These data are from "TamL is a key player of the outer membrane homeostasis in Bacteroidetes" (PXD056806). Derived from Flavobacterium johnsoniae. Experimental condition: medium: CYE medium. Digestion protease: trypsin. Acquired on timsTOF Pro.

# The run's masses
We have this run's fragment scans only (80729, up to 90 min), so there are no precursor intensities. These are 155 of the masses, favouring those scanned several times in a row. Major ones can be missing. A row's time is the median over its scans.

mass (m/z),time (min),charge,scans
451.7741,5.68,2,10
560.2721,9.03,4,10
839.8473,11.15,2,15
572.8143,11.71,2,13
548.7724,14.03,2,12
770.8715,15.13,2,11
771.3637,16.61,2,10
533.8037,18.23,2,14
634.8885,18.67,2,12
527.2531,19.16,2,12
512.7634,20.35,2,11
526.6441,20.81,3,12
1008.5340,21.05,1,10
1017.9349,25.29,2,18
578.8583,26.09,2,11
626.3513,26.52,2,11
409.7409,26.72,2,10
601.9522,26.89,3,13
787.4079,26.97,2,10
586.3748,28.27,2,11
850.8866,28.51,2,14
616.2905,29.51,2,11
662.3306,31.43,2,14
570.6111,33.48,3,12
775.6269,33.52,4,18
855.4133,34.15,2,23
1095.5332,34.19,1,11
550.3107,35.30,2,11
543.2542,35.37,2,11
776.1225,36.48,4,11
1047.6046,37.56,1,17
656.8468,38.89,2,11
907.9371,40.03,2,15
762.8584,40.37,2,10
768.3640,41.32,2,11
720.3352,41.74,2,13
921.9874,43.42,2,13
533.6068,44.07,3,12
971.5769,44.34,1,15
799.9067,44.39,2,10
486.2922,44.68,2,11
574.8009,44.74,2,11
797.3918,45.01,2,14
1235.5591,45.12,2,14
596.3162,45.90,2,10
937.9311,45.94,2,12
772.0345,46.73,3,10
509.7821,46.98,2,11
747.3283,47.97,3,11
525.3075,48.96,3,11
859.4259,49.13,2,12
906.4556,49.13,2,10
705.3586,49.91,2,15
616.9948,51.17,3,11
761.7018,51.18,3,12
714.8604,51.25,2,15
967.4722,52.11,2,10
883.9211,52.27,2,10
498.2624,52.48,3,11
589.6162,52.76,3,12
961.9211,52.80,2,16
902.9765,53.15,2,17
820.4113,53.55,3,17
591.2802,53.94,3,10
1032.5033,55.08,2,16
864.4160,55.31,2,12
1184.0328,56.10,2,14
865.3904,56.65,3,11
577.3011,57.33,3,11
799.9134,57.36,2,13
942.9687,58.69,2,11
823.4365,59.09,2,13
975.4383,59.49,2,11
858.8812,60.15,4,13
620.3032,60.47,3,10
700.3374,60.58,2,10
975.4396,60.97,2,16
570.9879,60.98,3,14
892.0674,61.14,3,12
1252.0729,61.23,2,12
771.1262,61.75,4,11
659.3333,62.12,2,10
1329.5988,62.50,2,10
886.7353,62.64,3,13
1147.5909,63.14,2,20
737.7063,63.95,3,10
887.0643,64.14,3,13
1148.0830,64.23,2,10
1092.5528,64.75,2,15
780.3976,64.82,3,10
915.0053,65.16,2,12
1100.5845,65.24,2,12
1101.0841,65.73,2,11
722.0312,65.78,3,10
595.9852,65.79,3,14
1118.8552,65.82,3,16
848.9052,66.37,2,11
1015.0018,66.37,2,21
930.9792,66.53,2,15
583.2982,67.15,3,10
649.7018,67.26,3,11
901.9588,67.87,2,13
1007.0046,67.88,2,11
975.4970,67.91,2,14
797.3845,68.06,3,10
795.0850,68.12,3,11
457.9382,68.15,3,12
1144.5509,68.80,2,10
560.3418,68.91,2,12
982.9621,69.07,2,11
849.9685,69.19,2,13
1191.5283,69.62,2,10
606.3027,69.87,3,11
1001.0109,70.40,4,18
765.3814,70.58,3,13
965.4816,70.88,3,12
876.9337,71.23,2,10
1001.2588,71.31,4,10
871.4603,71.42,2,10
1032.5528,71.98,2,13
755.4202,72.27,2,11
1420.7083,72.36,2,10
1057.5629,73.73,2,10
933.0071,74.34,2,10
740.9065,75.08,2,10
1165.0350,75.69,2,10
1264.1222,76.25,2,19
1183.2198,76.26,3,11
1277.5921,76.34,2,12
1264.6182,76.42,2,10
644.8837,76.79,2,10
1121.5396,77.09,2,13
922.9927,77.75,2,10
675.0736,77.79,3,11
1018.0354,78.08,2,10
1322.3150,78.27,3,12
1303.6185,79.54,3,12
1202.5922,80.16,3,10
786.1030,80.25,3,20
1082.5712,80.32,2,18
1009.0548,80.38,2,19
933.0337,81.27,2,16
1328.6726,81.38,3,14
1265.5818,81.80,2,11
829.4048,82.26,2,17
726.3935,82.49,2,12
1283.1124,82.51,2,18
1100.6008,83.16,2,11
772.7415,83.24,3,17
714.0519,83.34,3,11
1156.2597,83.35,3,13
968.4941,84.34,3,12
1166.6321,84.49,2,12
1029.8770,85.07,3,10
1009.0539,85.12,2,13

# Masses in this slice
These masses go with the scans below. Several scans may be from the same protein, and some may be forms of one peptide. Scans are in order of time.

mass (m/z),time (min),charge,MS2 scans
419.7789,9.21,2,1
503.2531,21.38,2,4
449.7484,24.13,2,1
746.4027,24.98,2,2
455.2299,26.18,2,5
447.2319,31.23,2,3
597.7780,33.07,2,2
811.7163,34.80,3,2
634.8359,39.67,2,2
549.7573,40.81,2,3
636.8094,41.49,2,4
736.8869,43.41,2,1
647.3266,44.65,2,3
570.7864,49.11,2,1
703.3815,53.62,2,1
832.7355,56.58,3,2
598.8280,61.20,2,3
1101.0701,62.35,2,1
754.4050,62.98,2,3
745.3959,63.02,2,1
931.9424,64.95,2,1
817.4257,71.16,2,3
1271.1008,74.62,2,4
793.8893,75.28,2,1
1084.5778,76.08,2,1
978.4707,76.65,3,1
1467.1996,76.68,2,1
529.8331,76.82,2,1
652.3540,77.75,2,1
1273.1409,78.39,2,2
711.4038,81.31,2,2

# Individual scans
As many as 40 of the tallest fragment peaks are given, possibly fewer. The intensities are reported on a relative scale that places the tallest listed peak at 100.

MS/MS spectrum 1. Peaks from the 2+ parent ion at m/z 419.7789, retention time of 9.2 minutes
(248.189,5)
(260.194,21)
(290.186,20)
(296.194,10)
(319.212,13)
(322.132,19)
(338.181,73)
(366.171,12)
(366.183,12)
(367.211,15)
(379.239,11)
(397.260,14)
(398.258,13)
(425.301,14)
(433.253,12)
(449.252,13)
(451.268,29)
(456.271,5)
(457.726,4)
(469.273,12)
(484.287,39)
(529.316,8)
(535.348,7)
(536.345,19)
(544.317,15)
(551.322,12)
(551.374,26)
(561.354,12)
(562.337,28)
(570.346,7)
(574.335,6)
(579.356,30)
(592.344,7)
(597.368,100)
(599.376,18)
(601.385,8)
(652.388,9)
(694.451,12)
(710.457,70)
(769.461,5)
Identified fragments:
260.194 → y2 +IK
397.260 → y3 +H
484.287 → y4 +S
597.368 → y5 +I
710.457 → y6 +L
579.356 → b5
290.186 → b5 2+
561.354 → b5-H2O
562.337 → b5-NH3
338.181 → int ISH
451.268 → int LISH
Plausible peptides:
  KLISHIK [98%]
Source protein: Alpha-glycosyltransferase-like protein Glycosyltransferase family 4 (Fjoh_0338, A5FN53)

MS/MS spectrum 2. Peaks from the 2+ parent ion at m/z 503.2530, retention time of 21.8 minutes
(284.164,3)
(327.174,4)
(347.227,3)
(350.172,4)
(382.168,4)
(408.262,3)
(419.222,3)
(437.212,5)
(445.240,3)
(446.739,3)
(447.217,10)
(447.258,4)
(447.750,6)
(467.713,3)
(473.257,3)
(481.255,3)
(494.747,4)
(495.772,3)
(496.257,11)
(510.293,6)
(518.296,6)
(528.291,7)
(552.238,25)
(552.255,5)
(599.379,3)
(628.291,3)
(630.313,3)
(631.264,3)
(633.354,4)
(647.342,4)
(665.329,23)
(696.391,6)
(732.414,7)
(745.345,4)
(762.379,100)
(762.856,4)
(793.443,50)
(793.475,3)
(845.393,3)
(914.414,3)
Identified fragments:
437.212 → y3 +FDR
552.238 → y4 +D
665.329 → y5 +I
762.379 → y6 +P
745.345 → y6-NH3
350.172 → b6-NH3 2+
494.747 → precursor-NH3 2+
Plausible peptides:
  DKPIDFDR [99%]
Source protein: Lipoprotein (SAMN05444388_10516, A0A1M7BZZ2)

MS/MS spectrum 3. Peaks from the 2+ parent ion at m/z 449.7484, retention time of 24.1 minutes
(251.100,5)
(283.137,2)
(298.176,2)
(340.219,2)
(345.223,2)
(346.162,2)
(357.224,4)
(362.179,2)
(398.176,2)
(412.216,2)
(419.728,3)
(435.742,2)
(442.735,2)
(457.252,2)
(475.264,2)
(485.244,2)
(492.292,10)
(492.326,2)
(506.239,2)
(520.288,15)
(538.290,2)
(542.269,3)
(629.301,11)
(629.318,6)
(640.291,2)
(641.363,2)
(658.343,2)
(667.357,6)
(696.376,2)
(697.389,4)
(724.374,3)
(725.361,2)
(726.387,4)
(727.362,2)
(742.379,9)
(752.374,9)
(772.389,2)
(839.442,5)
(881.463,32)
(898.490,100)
Identified fragments:
542.269 → y4
629.301 → y5 +S
742.379 → y6 +L
357.224 → b3 +RLS
520.288 → b4 +Y
667.357 → b5 +F
724.374 → b6 +G
362.179 → y3-NH3
725.361 → y6-NH3
492.292 → a4
696.376 → a6
898.490 → precursor
Plausible peptides:
  RLSYFGR [99%]
Source protein: SusC-like TonB-dependent receptor (Fjoh_2431, A5FH56)

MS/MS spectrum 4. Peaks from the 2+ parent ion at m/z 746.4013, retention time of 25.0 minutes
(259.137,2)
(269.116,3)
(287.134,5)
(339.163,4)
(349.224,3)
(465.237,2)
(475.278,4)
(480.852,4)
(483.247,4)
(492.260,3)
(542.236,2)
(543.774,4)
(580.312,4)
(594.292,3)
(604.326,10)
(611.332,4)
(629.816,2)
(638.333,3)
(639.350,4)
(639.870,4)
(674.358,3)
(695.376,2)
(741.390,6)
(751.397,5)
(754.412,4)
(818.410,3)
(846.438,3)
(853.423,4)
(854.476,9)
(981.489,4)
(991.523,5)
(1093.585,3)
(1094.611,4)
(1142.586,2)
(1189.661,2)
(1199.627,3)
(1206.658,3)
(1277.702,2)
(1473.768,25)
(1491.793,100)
Identified fragments:
604.326 → y6
741.390 → y7 +H
854.476 → y8 +I
991.523 → y9 +H
287.134 → b3 +NTA
638.333 → b6 +LTH
751.397 → b7 +I
483.247 → b5-H2O
543.774 → b10-H2O 2+
1199.627 → b11-H2O
259.137 → a3
1491.793 → precursor
Plausible peptides:
  NTALTHIHESLGAK [90%]
Source protein: Aminomethyltransferase (gcvT, A0A1M7BDJ6)

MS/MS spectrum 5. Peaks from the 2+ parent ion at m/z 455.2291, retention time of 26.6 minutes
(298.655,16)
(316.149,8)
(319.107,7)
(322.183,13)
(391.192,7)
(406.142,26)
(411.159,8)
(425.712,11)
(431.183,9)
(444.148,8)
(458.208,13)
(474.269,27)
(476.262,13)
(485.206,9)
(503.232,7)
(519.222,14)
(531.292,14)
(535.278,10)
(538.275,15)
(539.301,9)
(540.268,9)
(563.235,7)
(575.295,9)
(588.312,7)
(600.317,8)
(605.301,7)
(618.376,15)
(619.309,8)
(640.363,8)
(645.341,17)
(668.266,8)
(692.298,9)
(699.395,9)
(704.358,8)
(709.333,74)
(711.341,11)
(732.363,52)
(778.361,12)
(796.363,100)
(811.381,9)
Identified fragments:
538.275 → y4
709.333 → y6 +GN
796.363 → y7 +S
503.232 → b5
645.341 → y6-CH4SO
692.298 → y6-NH3
778.361 → y7-H2O
Plausible peptides:
  LSGNMIM[Oxidation]K [55%]
  LSGNM[Oxidation]IMK [40%]
Source protein: Lipoprotein (SAMN05444388_10516, A0A1M7BZZ2)

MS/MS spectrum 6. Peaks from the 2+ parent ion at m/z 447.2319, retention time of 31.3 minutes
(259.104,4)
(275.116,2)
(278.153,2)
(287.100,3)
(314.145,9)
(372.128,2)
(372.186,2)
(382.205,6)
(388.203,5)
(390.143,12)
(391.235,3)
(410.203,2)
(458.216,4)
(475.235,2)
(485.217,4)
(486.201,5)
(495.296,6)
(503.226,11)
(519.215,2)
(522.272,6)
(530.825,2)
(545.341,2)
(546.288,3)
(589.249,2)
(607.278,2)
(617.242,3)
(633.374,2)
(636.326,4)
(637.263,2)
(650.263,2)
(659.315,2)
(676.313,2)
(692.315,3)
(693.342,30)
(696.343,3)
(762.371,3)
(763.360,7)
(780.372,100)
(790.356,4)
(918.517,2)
Identified fragments:
278.153 → y2 +MK
391.235 → y3 +I
522.272 → y4 +M
636.326 → y5 +N
693.342 → y6 +G
780.372 → y7 +S
372.186 → b4
503.226 → b5 +M
676.313 → y6-NH3
762.371 → y7-H2O
485.217 → b5-H2O
486.201 → b5-NH3
475.235 → a5
259.104 → int SGN
390.143 → int SGNM
Plausible peptides:
  LSGNMIMK [99%]
Source protein: Lipoprotein (SAMN05444388_10516, A0A1M7BZZ2)

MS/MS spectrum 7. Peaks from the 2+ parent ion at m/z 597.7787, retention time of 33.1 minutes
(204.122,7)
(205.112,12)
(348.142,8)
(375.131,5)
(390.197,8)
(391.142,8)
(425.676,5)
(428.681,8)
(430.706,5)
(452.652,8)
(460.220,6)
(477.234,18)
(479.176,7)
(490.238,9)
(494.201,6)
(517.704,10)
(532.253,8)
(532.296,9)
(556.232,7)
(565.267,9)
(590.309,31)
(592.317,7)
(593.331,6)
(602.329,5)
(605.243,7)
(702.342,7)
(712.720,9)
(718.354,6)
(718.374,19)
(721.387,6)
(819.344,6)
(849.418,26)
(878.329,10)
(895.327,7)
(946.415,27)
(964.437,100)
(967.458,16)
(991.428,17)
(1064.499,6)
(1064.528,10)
Identified fragments:
390.197 → y3 +NEK
477.234 → y4 +S
590.309 → y5 +L
718.374 → y6 +Q
849.418 → y7 +M
964.437 → y8 +D
532.253 → y9 2+ +V
605.243 → b5
946.415 → y8-H2O
375.131 → int DMQ
460.220 → int MQLS
Plausible peptides:
  MVDMQLSNEK [99%]
Source protein: N-acetylmuramic acid 6-phosphate etherase (murQ, A0A1M5J499)

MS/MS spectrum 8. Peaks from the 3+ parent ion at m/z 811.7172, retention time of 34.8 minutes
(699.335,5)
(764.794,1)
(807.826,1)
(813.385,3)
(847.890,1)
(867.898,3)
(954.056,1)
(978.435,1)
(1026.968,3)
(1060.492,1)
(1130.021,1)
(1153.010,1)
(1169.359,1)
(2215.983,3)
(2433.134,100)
Identified fragments:
867.898 → y14 2+
1060.492 → y17 2+ +RND
699.335 → b6
1026.968 → b17 2+
2215.983 → b18 +Y
2433.134 → precursor
Plausible peptides:
  EALRNDPTDDETRYNYVYAK [60%]
Source protein: BatC-like protein (Fjoh_0721, A5FM13), if the peptide is right

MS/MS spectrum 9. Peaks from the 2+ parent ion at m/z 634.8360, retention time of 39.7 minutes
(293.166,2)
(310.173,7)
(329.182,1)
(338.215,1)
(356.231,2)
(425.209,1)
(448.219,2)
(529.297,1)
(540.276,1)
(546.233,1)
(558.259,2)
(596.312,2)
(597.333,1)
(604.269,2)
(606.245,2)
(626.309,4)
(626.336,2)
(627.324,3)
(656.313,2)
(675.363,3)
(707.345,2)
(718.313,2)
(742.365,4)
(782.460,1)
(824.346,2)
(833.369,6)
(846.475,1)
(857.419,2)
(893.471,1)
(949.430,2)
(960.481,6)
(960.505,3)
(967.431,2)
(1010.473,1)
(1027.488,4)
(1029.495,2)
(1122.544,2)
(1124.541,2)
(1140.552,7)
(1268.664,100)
Identified fragments:
310.173 → y2 +YK
425.209 → y3 +D
742.365 → y6 +FGL
1027.488 → y9 +NGN
1140.552 → y10 +I
356.231 → b3 +KIN
1122.544 → b10
448.219 → y8-H2O 2+
1010.473 → y9-NH3
338.215 → b3-H2O
626.309 → precursor-NH3 2+
Plausible peptides:
  KINGNFGLDYK [50%]
  KLNGNFGLDYK [50%]
Source protein: SusC-like TonB-dependent receptor (Fjoh_2431, A5FH56)

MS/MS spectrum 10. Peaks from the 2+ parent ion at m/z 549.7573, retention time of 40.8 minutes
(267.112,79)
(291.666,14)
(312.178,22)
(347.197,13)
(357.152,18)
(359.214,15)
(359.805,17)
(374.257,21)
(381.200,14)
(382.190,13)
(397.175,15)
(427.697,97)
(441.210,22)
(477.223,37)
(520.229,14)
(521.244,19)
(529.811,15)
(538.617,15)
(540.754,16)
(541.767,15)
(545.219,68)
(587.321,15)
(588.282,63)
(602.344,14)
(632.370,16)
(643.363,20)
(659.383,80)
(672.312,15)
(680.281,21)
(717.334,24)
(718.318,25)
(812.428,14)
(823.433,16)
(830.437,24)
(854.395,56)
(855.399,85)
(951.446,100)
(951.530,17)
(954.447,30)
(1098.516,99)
Identified fragments:
588.282 → y4
717.334 → y5 +E
854.395 → y6 +H
427.697 → y6 2+
951.446 → y7 +P
382.190 → b3 +FPH
540.754 → precursor-H2O 2+
1098.516 → precursor
545.219 → int HEFM
Plausible peptides:
  FPHEFMYK [99%]
Source protein: Homospermidine synthase (Spermidine-specific) (SAMN05444388_11543, A0A1M5UYE9)

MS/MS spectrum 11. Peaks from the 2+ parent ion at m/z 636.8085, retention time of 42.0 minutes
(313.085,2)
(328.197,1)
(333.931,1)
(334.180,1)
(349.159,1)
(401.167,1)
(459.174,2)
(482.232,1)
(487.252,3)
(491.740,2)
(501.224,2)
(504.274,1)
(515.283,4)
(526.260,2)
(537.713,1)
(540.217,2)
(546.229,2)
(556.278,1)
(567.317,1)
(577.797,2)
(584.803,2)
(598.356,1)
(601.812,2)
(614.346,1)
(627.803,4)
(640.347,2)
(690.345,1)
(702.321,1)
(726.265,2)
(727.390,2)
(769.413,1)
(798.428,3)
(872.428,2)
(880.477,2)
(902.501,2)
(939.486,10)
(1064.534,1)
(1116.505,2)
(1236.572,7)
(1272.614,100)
Identified fragments: no ion series assigned
Plausible peptides: no reliable match

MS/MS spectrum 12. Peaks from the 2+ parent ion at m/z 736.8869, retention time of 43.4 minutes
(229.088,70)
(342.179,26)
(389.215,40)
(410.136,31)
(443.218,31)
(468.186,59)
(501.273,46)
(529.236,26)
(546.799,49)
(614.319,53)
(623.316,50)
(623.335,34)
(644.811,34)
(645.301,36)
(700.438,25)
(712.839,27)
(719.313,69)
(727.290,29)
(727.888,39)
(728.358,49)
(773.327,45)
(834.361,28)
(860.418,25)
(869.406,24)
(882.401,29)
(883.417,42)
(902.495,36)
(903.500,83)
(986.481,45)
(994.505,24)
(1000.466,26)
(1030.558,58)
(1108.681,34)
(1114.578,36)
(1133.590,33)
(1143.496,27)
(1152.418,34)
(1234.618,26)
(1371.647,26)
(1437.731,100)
Identified fragments:
389.215 → y3 +VDR
700.438 → y6 +LVV
902.495 → y8 +DS
1030.558 → y9 +Q
342.179 → b3 +LNN
443.218 → b4 +T
1114.578 → y10-NH3
614.319 → y11-H2O 2+
869.406 → b8-NH3
727.888 → precursor-H2O 2+
Plausible peptides:
  LNNTQDSLVVVDR [99%]
Source protein: SMI1/KNR4 family protein (Fjoh_1527, A5FJR1)

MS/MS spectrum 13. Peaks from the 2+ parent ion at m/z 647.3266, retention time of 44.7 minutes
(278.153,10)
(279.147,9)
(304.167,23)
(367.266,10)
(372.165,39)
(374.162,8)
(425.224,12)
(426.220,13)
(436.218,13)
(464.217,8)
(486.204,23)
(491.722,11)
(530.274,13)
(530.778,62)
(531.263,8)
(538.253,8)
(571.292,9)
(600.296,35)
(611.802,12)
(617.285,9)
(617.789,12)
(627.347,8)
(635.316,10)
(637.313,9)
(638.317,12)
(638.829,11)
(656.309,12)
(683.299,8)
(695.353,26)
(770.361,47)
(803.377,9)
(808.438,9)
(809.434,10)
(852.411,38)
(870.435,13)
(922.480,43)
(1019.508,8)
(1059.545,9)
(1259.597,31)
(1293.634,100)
Identified fragments:
278.153 → y2 +MK
425.224 → y3 +F
695.353 → y6 +GNV
808.438 → y7 +L
922.480 → y8 +N
1059.545 → y9 +H
530.274 → y9 2+
611.802 → y10 2+ +Y
372.165 → b3 +AYH
486.204 → b4 +N
656.309 → b6 +LG
770.361 → b7 +N
852.411 → b8-NH3
426.220 → b8-H2O 2+
638.317 → precursor-H2O 2+
1293.634 → precursor
Plausible peptides:
  AYHNLGNVFMK [99%]
Source protein: BatC-like protein (Fjoh_0721, A5FM13)

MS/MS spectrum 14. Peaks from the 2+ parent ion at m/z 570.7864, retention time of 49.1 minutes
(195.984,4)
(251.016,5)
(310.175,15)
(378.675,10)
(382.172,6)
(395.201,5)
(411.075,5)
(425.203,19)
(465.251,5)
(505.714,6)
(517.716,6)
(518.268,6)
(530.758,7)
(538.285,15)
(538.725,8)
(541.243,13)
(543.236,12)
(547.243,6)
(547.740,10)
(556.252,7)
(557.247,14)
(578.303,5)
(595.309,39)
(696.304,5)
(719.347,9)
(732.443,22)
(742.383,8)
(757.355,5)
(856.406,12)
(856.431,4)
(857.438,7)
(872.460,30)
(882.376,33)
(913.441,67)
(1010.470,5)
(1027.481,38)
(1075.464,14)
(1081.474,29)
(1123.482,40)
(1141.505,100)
Identified fragments:
310.175 → y2 +YK
425.203 → y3 +D
538.285 → y4 +L
595.309 → y5 +G
742.383 → y6 +F
856.431 → y7 +N
913.441 → y8 +G
1027.481 → y9 +N
1010.470 → y9-NH3
382.172 → b4-NH3
Plausible peptides:
  INGNFGLDYK [50%]
  LNGNFGLDYK [50%]
Source protein: SusC-like TonB-dependent receptor (Fjoh_2431, A5FH56)

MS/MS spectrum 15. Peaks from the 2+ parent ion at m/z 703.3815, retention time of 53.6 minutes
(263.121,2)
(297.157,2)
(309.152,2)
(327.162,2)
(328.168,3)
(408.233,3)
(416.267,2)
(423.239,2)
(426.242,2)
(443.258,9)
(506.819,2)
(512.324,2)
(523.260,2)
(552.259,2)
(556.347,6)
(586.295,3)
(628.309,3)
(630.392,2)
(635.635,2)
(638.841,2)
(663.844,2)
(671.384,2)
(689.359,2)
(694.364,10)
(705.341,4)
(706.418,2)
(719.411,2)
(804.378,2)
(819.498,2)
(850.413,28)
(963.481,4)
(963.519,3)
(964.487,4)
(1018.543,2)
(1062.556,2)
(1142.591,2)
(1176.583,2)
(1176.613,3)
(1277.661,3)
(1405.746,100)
Identified fragments:
423.239 → y3 +FTR
586.295 → y4 +Y
850.413 → y6 +YT
963.481 → y7 +I
1062.556 → y8 +V
1176.613 → y9 +N
1277.661 → y10 +T
443.258 → b4
556.347 → b5 +I
719.411 → b6 +Y
327.162 → b3-NH3
426.242 → b4-NH3
694.364 → precursor-H2O 2+
1405.746 → precursor
964.487 → y7 13C
Plausible peptides:
  KTNVIYTYFTR [99%]
Source protein: SusC-like TonB-dependent receptor (Fjoh_2431, A5FH56)

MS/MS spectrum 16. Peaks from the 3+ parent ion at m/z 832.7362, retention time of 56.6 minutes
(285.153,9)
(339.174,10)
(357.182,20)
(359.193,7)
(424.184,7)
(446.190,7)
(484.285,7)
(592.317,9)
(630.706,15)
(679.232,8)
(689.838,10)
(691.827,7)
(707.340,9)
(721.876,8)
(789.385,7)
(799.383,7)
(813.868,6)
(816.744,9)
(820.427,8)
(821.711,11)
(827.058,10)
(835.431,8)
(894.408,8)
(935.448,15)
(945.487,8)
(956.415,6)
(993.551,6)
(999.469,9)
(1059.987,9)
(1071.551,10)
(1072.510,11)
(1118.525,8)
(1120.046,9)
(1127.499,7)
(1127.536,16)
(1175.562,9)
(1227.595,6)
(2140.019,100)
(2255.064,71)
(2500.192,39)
Identified fragments:
592.317 → y5
707.340 → y6 +D
820.427 → y7 +L
935.448 → y8 +D
2140.019 → y18
1127.536 → y19 2+ +N
357.182 → b3 +NKN
1175.562 → b20 2+
1118.525 → y19-H2O 2+
339.174 → b3-H2O
827.058 → precursor-NH3 3+
Plausible peptides:
  NKNPETEQESLYKDLDQMSVK [90%]
Source protein: N-acetylmuramic acid 6-phosphate etherase (murQ, A0A1M5J499)

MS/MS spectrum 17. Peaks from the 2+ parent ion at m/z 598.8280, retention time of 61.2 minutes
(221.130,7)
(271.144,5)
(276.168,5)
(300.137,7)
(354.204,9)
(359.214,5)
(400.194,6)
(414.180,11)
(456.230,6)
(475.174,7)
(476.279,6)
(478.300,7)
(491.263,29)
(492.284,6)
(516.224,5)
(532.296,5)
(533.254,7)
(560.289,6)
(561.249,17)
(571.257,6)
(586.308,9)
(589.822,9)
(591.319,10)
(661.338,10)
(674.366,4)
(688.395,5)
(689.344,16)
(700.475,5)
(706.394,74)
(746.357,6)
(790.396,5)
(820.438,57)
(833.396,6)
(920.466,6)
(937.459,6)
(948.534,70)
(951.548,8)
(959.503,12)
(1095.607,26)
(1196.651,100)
Identified fragments:
478.300 → y4
706.394 → y6 +PM
820.438 → y7 +N
948.534 → y8 +K
1095.607 → y9 +F
491.263 → b4
790.396 → b7 +PMA
937.459 → b8 +F
359.214 → b3-H2O
221.130 → a2
589.822 → precursor-H2O 2+
1196.651 → precursor
300.137 → int PMA
414.180 → int NPMA
560.289 → int PMAFL
Plausible peptides:
  TFKNPMAFLK [99%]
Source protein: Lipoprotein (SAMN05444388_10516, A0A1M7BZZ2)

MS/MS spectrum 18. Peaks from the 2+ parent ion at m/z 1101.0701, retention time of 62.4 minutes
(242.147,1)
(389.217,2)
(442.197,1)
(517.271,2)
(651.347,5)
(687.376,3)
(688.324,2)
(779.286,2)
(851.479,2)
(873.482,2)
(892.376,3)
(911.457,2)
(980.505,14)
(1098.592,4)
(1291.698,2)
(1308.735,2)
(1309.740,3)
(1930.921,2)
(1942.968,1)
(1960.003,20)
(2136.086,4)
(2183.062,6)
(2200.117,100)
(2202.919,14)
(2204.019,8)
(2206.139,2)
Identified fragments: no ion series assigned
Plausible peptides: unassigned
A peptide near this m/z would explain some peaks: GVITDSDGM[Oxidation]PLPGASVAVQGGQK, 2+, precursor 1100.55. Ions: y4 389.217, y5 517.271, y7 687.376, y9 873.482, b9 892.376, y12 1098.592, y14 1308.735, y20 1930.921

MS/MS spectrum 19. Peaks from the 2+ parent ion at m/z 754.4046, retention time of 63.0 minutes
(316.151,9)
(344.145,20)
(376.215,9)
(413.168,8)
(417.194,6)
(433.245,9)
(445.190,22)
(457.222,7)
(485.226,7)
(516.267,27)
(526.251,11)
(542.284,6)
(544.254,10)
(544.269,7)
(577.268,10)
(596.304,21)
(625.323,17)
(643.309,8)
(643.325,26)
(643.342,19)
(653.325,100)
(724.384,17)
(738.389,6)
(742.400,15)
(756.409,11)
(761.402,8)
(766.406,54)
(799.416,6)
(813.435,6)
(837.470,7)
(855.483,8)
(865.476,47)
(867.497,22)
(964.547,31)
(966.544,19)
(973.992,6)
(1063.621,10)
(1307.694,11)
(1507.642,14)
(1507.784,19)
Identified fragments:
376.215 → y3 +TQK
433.245 → y4 +G
596.304 → y5 +Y
653.325 → y6 +G
766.406 → y7 +I
865.476 → y8 +V
964.547 → y9 +V
1063.621 → y10 +V
1307.694 → y12 +DE
316.151 → b3 +SLD
445.190 → b4 +E
544.254 → b5 +V
643.325 → b6 +V
742.400 → b7 +V
855.483 → b8 +I
526.251 → b5-H2O
625.323 → b6-H2O
724.384 → b7-H2O
837.470 → b8-H2O
516.267 → a5
344.145 → int DEV
Plausible peptides:
  SLDEVVVIGYGTQK [99%]
Source protein: SusC-like TonB-dependent receptor (Fjoh_2431, A5FH56)

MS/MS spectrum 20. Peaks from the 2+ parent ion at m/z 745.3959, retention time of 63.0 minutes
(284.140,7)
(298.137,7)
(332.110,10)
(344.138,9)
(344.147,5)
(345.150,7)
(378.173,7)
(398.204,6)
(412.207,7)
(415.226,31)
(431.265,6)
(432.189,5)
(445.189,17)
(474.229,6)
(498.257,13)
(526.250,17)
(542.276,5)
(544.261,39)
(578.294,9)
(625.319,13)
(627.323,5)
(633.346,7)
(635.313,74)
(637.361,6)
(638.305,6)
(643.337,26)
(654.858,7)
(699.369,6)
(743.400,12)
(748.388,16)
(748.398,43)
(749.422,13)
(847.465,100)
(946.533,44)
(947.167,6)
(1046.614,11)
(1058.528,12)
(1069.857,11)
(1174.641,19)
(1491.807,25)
Relative to scan 19, this peptide measures about 18.02 Da lighter. Shared peaks include scan 19's b4, b5 and b6. Moved by the same mass: scan 19's y4 to 415.226, y5 to 578.294, y6 to 635.313, y7 to 748.398, y8 to 847.465.
Identified fragments:
415.226 → y4
578.294 → y5 +Y
635.313 → y6 +G
748.398 → y7 +I
847.465 → y8 +V
946.533 → y9 +V
1174.641 → y11 +EV
445.189 → b4
544.261 → b5 +V
643.337 → b6 +V
398.204 → y4-NH3
298.137 → b3-H2O
526.250 → b5-H2O
625.319 → b6-H2O
344.147 → int DEV
432.189 → int YGT[Dehydrated]Q
Plausible peptides:
  SLDEVVVIGYGT[Dehydrated]QK [85%]
Source protein: SusC-like TonB-dependent receptor (Fjoh_2431, A5FH56)

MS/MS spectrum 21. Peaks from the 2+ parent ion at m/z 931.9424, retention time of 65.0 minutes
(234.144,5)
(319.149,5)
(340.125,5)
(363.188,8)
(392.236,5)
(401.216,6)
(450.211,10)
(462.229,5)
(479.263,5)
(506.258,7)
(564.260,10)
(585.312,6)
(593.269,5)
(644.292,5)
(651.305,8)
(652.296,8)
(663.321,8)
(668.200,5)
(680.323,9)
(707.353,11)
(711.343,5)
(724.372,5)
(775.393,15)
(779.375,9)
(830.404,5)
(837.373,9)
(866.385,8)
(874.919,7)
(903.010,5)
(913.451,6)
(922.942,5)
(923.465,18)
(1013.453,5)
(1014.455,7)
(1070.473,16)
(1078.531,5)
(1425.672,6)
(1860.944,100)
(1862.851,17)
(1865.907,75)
Identified fragments:
234.144 → y2 +SK
363.188 → y3 +E
564.260 → y5 +NS
866.385 → y8 +NTS
1013.453 → y9 +F
1070.473 → y10 +G
779.375 → y15 2+
506.258 → b5
680.323 → b7 +SS
401.216 → b4-H2O
775.393 → b8-H2O
922.942 → precursor-H2O 2+
Plausible peptides:
  GFTLSSSIGFNTSNSESK [99%]
Source protein: SusC-like TonB-dependent receptor (Fjoh_2431, A5FH56)

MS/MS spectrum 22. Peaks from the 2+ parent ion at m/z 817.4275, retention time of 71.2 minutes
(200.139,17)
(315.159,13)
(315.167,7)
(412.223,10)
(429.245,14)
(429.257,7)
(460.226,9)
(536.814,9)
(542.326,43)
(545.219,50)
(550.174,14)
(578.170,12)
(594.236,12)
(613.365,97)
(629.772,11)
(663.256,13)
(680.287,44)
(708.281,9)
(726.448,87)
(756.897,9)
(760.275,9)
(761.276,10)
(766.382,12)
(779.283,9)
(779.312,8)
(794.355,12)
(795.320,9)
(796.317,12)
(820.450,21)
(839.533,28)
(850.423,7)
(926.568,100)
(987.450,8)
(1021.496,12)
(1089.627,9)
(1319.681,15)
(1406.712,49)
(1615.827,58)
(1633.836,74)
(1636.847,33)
Identified fragments:
429.245 → y4
542.326 → y5 +I
613.365 → y6 +A
726.448 → y7 +L
839.533 → y8 +L
926.568 → y9 +S
1089.627 → y10 +Y
1319.681 → y12 +DD
1406.712 → y13 +S
315.167 → b3 +NLS
545.219 → b5 +DD
708.281 → b6 +Y
795.320 → b7 +S
412.223 → y4-NH3
200.139 → a2
680.287 → a6
1633.836 → precursor
Plausible peptides:
  NLSDDYSLLAIQGPK [99%]
Source protein: Aminomethyltransferase (gcvT, A0A1M7BDJ6)

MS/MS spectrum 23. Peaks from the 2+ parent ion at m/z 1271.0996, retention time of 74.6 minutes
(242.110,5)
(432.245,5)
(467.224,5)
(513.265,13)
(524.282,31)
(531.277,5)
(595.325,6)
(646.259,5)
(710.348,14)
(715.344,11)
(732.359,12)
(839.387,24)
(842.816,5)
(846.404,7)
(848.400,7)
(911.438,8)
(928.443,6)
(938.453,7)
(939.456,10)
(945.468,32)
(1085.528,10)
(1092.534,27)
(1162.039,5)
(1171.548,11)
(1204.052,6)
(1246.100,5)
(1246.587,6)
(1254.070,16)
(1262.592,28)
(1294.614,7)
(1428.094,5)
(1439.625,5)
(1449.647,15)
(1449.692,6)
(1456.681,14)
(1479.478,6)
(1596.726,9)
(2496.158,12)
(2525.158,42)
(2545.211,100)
Identified fragments:
524.282 → y4
595.325 → y5 +A
710.348 → y6 +D
839.387 → y7 +E
938.453 → y8 +V
1085.528 → y9 +F
1449.647 → y12 +SNY
1596.726 → y13 +F
848.400 → y14 2+ +V
531.277 → b6
732.359 → b8 +SN
846.404 → b9 +N
945.468 → b10 +V
1092.534 → b11 +F
1456.681 → b14 +SNY
1162.039 → y21-H2O 2+
513.265 → b6-H2O
928.443 → b10-NH3
1439.625 → b14-NH3
1262.592 → precursor-NH3 2+
Plausible peptides:
  VTTGATSNNVFSNYFVEDASYVR [99%]
Source protein: SusC-like TonB-dependent receptor (Fjoh_2431, A5FH56)

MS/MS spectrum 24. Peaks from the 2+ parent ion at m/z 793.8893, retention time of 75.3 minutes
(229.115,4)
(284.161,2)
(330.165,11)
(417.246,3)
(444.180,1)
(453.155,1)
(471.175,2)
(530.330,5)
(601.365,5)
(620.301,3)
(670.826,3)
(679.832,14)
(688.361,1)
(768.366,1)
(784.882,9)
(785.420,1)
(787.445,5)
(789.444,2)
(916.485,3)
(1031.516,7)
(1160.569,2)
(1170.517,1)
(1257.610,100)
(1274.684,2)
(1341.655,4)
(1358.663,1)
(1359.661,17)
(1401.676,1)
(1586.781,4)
Identified fragments:
417.246 → y3 +LER
530.330 → y4 +L
601.365 → y5 +A
787.445 → y6 +W
916.485 → y7 +E
1031.516 → y8 +D
1160.569 → y9 +E
1257.610 → y10 +P
1358.663 → y11 +T
679.832 → y11 2+
229.115 → b2 +DL
330.165 → b3 +T
1170.517 → b10
620.301 → y10-H2O 2+
670.826 → y11-H2O 2+
784.882 → precursor-H2O 2+
471.175 → int PEDE
Plausible peptides:
  DLTPEDEWALLER [99%]
Source protein: Homospermidine synthase (Spermidine-specific) (SAMN05444388_11543, A0A1M5UYE9)

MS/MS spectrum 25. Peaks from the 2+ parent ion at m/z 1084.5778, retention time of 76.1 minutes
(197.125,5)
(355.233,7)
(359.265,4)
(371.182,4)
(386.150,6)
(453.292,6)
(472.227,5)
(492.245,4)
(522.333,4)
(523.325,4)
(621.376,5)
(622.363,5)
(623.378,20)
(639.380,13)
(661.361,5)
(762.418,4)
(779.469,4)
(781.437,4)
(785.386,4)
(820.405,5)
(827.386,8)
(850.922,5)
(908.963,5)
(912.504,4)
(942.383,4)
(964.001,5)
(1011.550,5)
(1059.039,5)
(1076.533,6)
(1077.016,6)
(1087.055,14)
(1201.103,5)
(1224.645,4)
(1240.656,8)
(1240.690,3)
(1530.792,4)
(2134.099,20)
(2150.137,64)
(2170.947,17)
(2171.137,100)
Identified fragments:
359.265 → y3 +LVK
522.333 → y4 +Y
623.378 → y5 +T
779.469 → y7 +GV
1011.550 → y9 +TM
1240.656 → y11 +QT
850.922 → y16 2+
964.001 → y18 2+ +IL
355.233 → b3 +QLI
639.380 → b6 +LGN
621.376 → b6-H2O
Plausible peptides:
  QLILGNGTMQTTMGVTYLVK [99%]
Source protein: Lipoprotein (SAMN05444388_10516, A0A1M7BZZ2)

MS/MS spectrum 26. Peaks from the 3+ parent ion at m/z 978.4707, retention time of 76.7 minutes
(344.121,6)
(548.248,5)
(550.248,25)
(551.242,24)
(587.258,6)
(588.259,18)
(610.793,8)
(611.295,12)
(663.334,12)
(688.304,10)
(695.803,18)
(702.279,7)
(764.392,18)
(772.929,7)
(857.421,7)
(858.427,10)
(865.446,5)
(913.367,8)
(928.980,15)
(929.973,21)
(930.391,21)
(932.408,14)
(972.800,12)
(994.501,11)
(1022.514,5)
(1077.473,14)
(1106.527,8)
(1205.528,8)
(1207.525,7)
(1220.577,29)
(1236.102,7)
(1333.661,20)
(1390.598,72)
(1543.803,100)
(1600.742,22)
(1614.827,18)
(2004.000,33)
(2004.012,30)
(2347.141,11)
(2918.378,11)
Identified fragments:
550.248 → y6
663.334 → y7 +I
764.392 → y8 +T
1106.527 → y11 +NDL
1220.577 → y12 +N
610.793 → y12 2+
1333.661 → y13 +I
1543.803 → y15 +PI
1614.827 → y16 +A
928.980 → y18 2+ +QN
2004.000 → y19 +F
2347.141 → y22 +DEV
587.258 → b5
702.279 → b6 +D
930.391 → b8 +EV
1077.473 → b9 +F
1205.528 → b10 +Q
1390.598 → b12 +NA
1600.742 → b14 +PI
913.367 → b8-NH3
972.800 → precursor-NH3 3+
344.121 → int NND
611.295 → y12 2+ 13C
Plausible peptides:
  GTNWQDEVFQNAPIINNDLTISGGSDK [99%]
Source protein: SusC-like TonB-dependent receptor (Fjoh_2431, A5FH56)

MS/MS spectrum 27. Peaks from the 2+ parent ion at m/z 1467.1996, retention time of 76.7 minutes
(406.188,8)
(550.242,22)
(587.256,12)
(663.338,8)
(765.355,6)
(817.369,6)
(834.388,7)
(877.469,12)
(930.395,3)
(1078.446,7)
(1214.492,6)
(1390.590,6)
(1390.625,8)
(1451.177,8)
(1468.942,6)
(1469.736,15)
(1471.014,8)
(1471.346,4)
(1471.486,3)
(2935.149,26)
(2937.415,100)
Same neutral mass as scan 26, in a different charge state and at about the same time. The peaks in common include that scan's b5, b8, b12, y6 and y7.
Identified fragments:
406.188 → y4
550.242 → y6 +SG
663.338 → y7 +I
877.469 → y9 +LT
587.256 → b5
930.395 → b8 +DEV
1390.590 → b12
Plausible peptides:
  GTNWQDEVFQNAPIINNDLTISGGSDK [90%]
Source protein: SusC-like TonB-dependent receptor (Fjoh_2431, A5FH56)

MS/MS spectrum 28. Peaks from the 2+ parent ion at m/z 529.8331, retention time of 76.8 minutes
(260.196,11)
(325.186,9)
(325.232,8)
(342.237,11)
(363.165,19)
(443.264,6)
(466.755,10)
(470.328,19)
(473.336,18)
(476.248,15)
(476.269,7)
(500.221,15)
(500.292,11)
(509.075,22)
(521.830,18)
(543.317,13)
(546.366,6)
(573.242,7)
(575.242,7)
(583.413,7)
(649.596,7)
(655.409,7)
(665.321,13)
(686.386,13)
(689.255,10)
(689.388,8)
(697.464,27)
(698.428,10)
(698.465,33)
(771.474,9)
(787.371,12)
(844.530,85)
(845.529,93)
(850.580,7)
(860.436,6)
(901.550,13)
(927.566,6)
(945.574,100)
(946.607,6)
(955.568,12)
Identified fragments:
260.196 → y2 +LK
470.328 → y4 +PI
583.413 → y5 +I
697.464 → y6 +N
844.530 → y7 +F
945.574 → y8 +T
476.248 → b4
686.386 → b6 +IP
927.566 → y8-H2O
325.186 → int NIP
363.165 → int TFN
Plausible peptides:
  ITFNIPILK [99%]
Source protein: Oxygen sensor histidine kinase NreB (Fjoh_4627, A5FAZ2)

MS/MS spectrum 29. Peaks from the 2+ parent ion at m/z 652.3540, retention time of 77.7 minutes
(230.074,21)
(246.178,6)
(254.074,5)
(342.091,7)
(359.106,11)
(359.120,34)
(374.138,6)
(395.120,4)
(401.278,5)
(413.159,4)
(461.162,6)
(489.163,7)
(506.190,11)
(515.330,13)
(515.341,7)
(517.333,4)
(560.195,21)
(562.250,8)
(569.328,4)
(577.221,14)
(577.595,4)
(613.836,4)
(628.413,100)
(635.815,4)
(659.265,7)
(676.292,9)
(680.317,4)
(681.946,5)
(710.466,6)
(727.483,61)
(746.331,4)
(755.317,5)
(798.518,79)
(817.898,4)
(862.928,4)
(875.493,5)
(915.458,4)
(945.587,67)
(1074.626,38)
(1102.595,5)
Identified fragments:
515.330 → y4
628.413 → y5 +L
727.483 → y6 +V
798.518 → y7 +A
945.587 → y8 +F
1074.626 → y9 +E
230.074 → b2 +ND
359.120 → b3 +E
506.190 → b4 +F
577.221 → b5 +A
676.292 → b6 +V
342.091 → b3-NH3
489.163 → b4-NH3
560.195 → b5-NH3
659.265 → b6-NH3
Plausible peptides:
  NDEFAVLNLIR [99%]
Source protein: Alpha-glycosyltransferase-like protein Glycosyltransferase family 4 (Fjoh_0338, A5FN53)

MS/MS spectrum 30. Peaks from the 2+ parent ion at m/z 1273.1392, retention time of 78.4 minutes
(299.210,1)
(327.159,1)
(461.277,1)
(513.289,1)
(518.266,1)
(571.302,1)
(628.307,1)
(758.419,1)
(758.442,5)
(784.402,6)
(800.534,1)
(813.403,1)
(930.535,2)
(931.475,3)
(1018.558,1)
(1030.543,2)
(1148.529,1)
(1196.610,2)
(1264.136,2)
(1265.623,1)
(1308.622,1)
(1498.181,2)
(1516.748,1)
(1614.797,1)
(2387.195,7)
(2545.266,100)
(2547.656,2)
Identified fragments:
461.277 → y4
758.442 → y7 +PLS
930.535 → y9 +AT
1614.797 → y15
2387.195 → y23
628.307 → b7
784.402 → b9 +GV
931.475 → b10 +F
1030.543 → b11 +V
1308.622 → b13 +DY
1264.136 → precursor-H2O 2+
2545.266 → precursor
Plausible peptides:
  ASPAMLGGVFVDYYGSATPLSQVSK [90%]
Source protein: Ribosome-recycling factor (frr, A5FMF6)

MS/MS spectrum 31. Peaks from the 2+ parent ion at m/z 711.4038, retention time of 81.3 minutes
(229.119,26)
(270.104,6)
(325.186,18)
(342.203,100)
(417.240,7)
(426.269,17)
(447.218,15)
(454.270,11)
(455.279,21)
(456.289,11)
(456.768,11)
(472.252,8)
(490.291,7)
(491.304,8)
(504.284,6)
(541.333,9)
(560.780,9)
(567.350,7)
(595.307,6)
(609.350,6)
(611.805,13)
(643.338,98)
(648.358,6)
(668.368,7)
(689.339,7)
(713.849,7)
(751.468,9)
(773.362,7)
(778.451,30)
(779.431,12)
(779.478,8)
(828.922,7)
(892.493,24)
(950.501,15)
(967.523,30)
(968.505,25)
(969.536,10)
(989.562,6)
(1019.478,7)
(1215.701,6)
Identified fragments:
447.218 → y5
643.338 → y7 +PV
967.523 → y10 +PNI
229.119 → b2 +DL
342.203 → b3 +L
455.279 → b4 +I
779.478 → b7 +PNI
950.501 → y10-NH3
1215.701 → b12-NH3
751.468 → a7
325.186 → int IPN
Plausible peptides:
  DLLIPNIPVSGING [85%]
Source protein: SusC-like TonB-dependent receptor (Fjoh_2431, A5FH56)

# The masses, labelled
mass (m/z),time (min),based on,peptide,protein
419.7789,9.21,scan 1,KLISHIK,Alpha-glycosyltransferase-like protein Glycosyltransferase family 4 (A5FN53)
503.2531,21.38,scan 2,DKPIDFDR,Lipoprotein (A0A1M7BZZ2)
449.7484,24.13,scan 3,RLSYFGR,SusC-like TonB-dependent receptor (A5FH56)
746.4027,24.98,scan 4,NTALTHIHESLGAK,gcvT
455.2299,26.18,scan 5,LSGNMIM[Oxidation]K (site uncertain),Lipoprotein (A0A1M7BZZ2)
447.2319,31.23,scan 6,LSGNMIMK,Lipoprotein (A0A1M7BZZ2)
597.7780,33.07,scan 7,MVDMQLSNEK,murQ
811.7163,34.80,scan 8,EALRNDPTDDETRYNYVYAK (uncertain),"BatC-like protein (A5FM13), if the peptide is right"
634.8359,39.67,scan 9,KINGNFGLDYK (I or L uncertain),SusC-like TonB-dependent receptor (A5FH56)
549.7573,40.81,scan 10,FPHEFMYK,Homospermidine synthase (Spermidine-specific) (A0A1M5UYE9)
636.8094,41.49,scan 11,no label,-
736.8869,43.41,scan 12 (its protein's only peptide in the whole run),LNNTQDSLVVVDR,SMI1/KNR4 family protein (A5FJR1) (rests on one peptide)
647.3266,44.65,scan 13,AYHNLGNVFMK,BatC-like protein (A5FM13)
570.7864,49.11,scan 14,INGNFGLDYK (I or L uncertain),SusC-like TonB-dependent receptor (A5FH56)
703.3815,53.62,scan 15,KTNVIYTYFTR,SusC-like TonB-dependent receptor (A5FH56)
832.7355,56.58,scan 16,NKNPETEQESLYKDLDQMSVK,murQ
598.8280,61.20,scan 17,TFKNPMAFLK,Lipoprotein (A0A1M7BZZ2)
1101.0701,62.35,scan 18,no label,-
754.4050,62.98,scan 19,SLDEVVVIGYGTQK,SusC-like TonB-dependent receptor (A5FH56)
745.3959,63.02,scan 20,SLDEVVVIGYGT[Dehydrated]QK,SusC-like TonB-dependent receptor (A5FH56)
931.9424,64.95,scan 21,GFTLSSSIGFNTSNSESK,SusC-like TonB-dependent receptor (A5FH56)
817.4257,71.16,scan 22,NLSDDYSLLAIQGPK,gcvT
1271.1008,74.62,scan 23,VTTGATSNNVFSNYFVEDASYVR,SusC-like TonB-dependent receptor (A5FH56)
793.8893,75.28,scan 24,DLTPEDEWALLER,Homospermidine synthase (Spermidine-specific) (A0A1M5UYE9)
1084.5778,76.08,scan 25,QLILGNGTMQTTMGVTYLVK,Lipoprotein (A0A1M7BZZ2)
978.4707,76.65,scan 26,GTNWQDEVFQNAPIINNDLTISGGSDK,SusC-like TonB-dependent receptor (A5FH56)
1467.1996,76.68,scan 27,GTNWQDEVFQNAPIINNDLTISGGSDK,SusC-like TonB-dependent receptor (A5FH56)
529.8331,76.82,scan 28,ITFNIPILK,Oxygen sensor histidine kinase NreB (A5FAZ2)
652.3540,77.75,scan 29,NDEFAVLNLIR,Alpha-glycosyltransferase-like protein Glycosyltransferase family 4 (A5FN53)
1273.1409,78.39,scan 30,ASPAMLGGVFVDYYGSATPLSQVSK,frr
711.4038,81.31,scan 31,DLLIPNIPVSGING,SusC-like TonB-dependent receptor (A5FH56)

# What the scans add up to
- Scans 1 and 29: 2 peptides of Alpha-glycosyltransferase-like protein Glycosyltransferase family 4 (Fjoh_0338, A5FN53). These scans cover residues 106-116 and 381-387 of its 392 residues.
- Scans 2, 5, 6, 17 and 25: 4 peptides of Lipoprotein (SAMN05444388_10516, A0A1M7BZZ2). These scans cover residues 65-72, 107-116 and 120-147 of its 161 residues.
- Scans 3, 9, 14, 15, 19, 20, 21, 23, 26, 27 and 31: 9 peptides of SusC-like TonB-dependent receptor (Fjoh_2431, A5FH56). These scans cover residues 98-111, 280-306, 349-359, 421-431, 435-452, 554-560, 699-712 and 915-937 of its 1011 residues.
- Scans 4 and 22: 2 peptides of Aminomethyltransferase (gcvT, A0A1M7BDJ6). These scans cover residues 3-16 and 135-149 of its 360 residues.
- Scans 7 and 16: 2 peptides of N-acetylmuramic acid 6-phosphate etherase (murQ, A0A1M5J499). These scans cover residues 3-23 and 223-232 of its 275 residues.
- Scans 10 and 24: 2 peptides of Homospermidine synthase (Spermidine-specific) (SAMN05444388_11543, A0A1M5UYE9). These scans cover residues 95-107 and 145-152 of its 322 residues.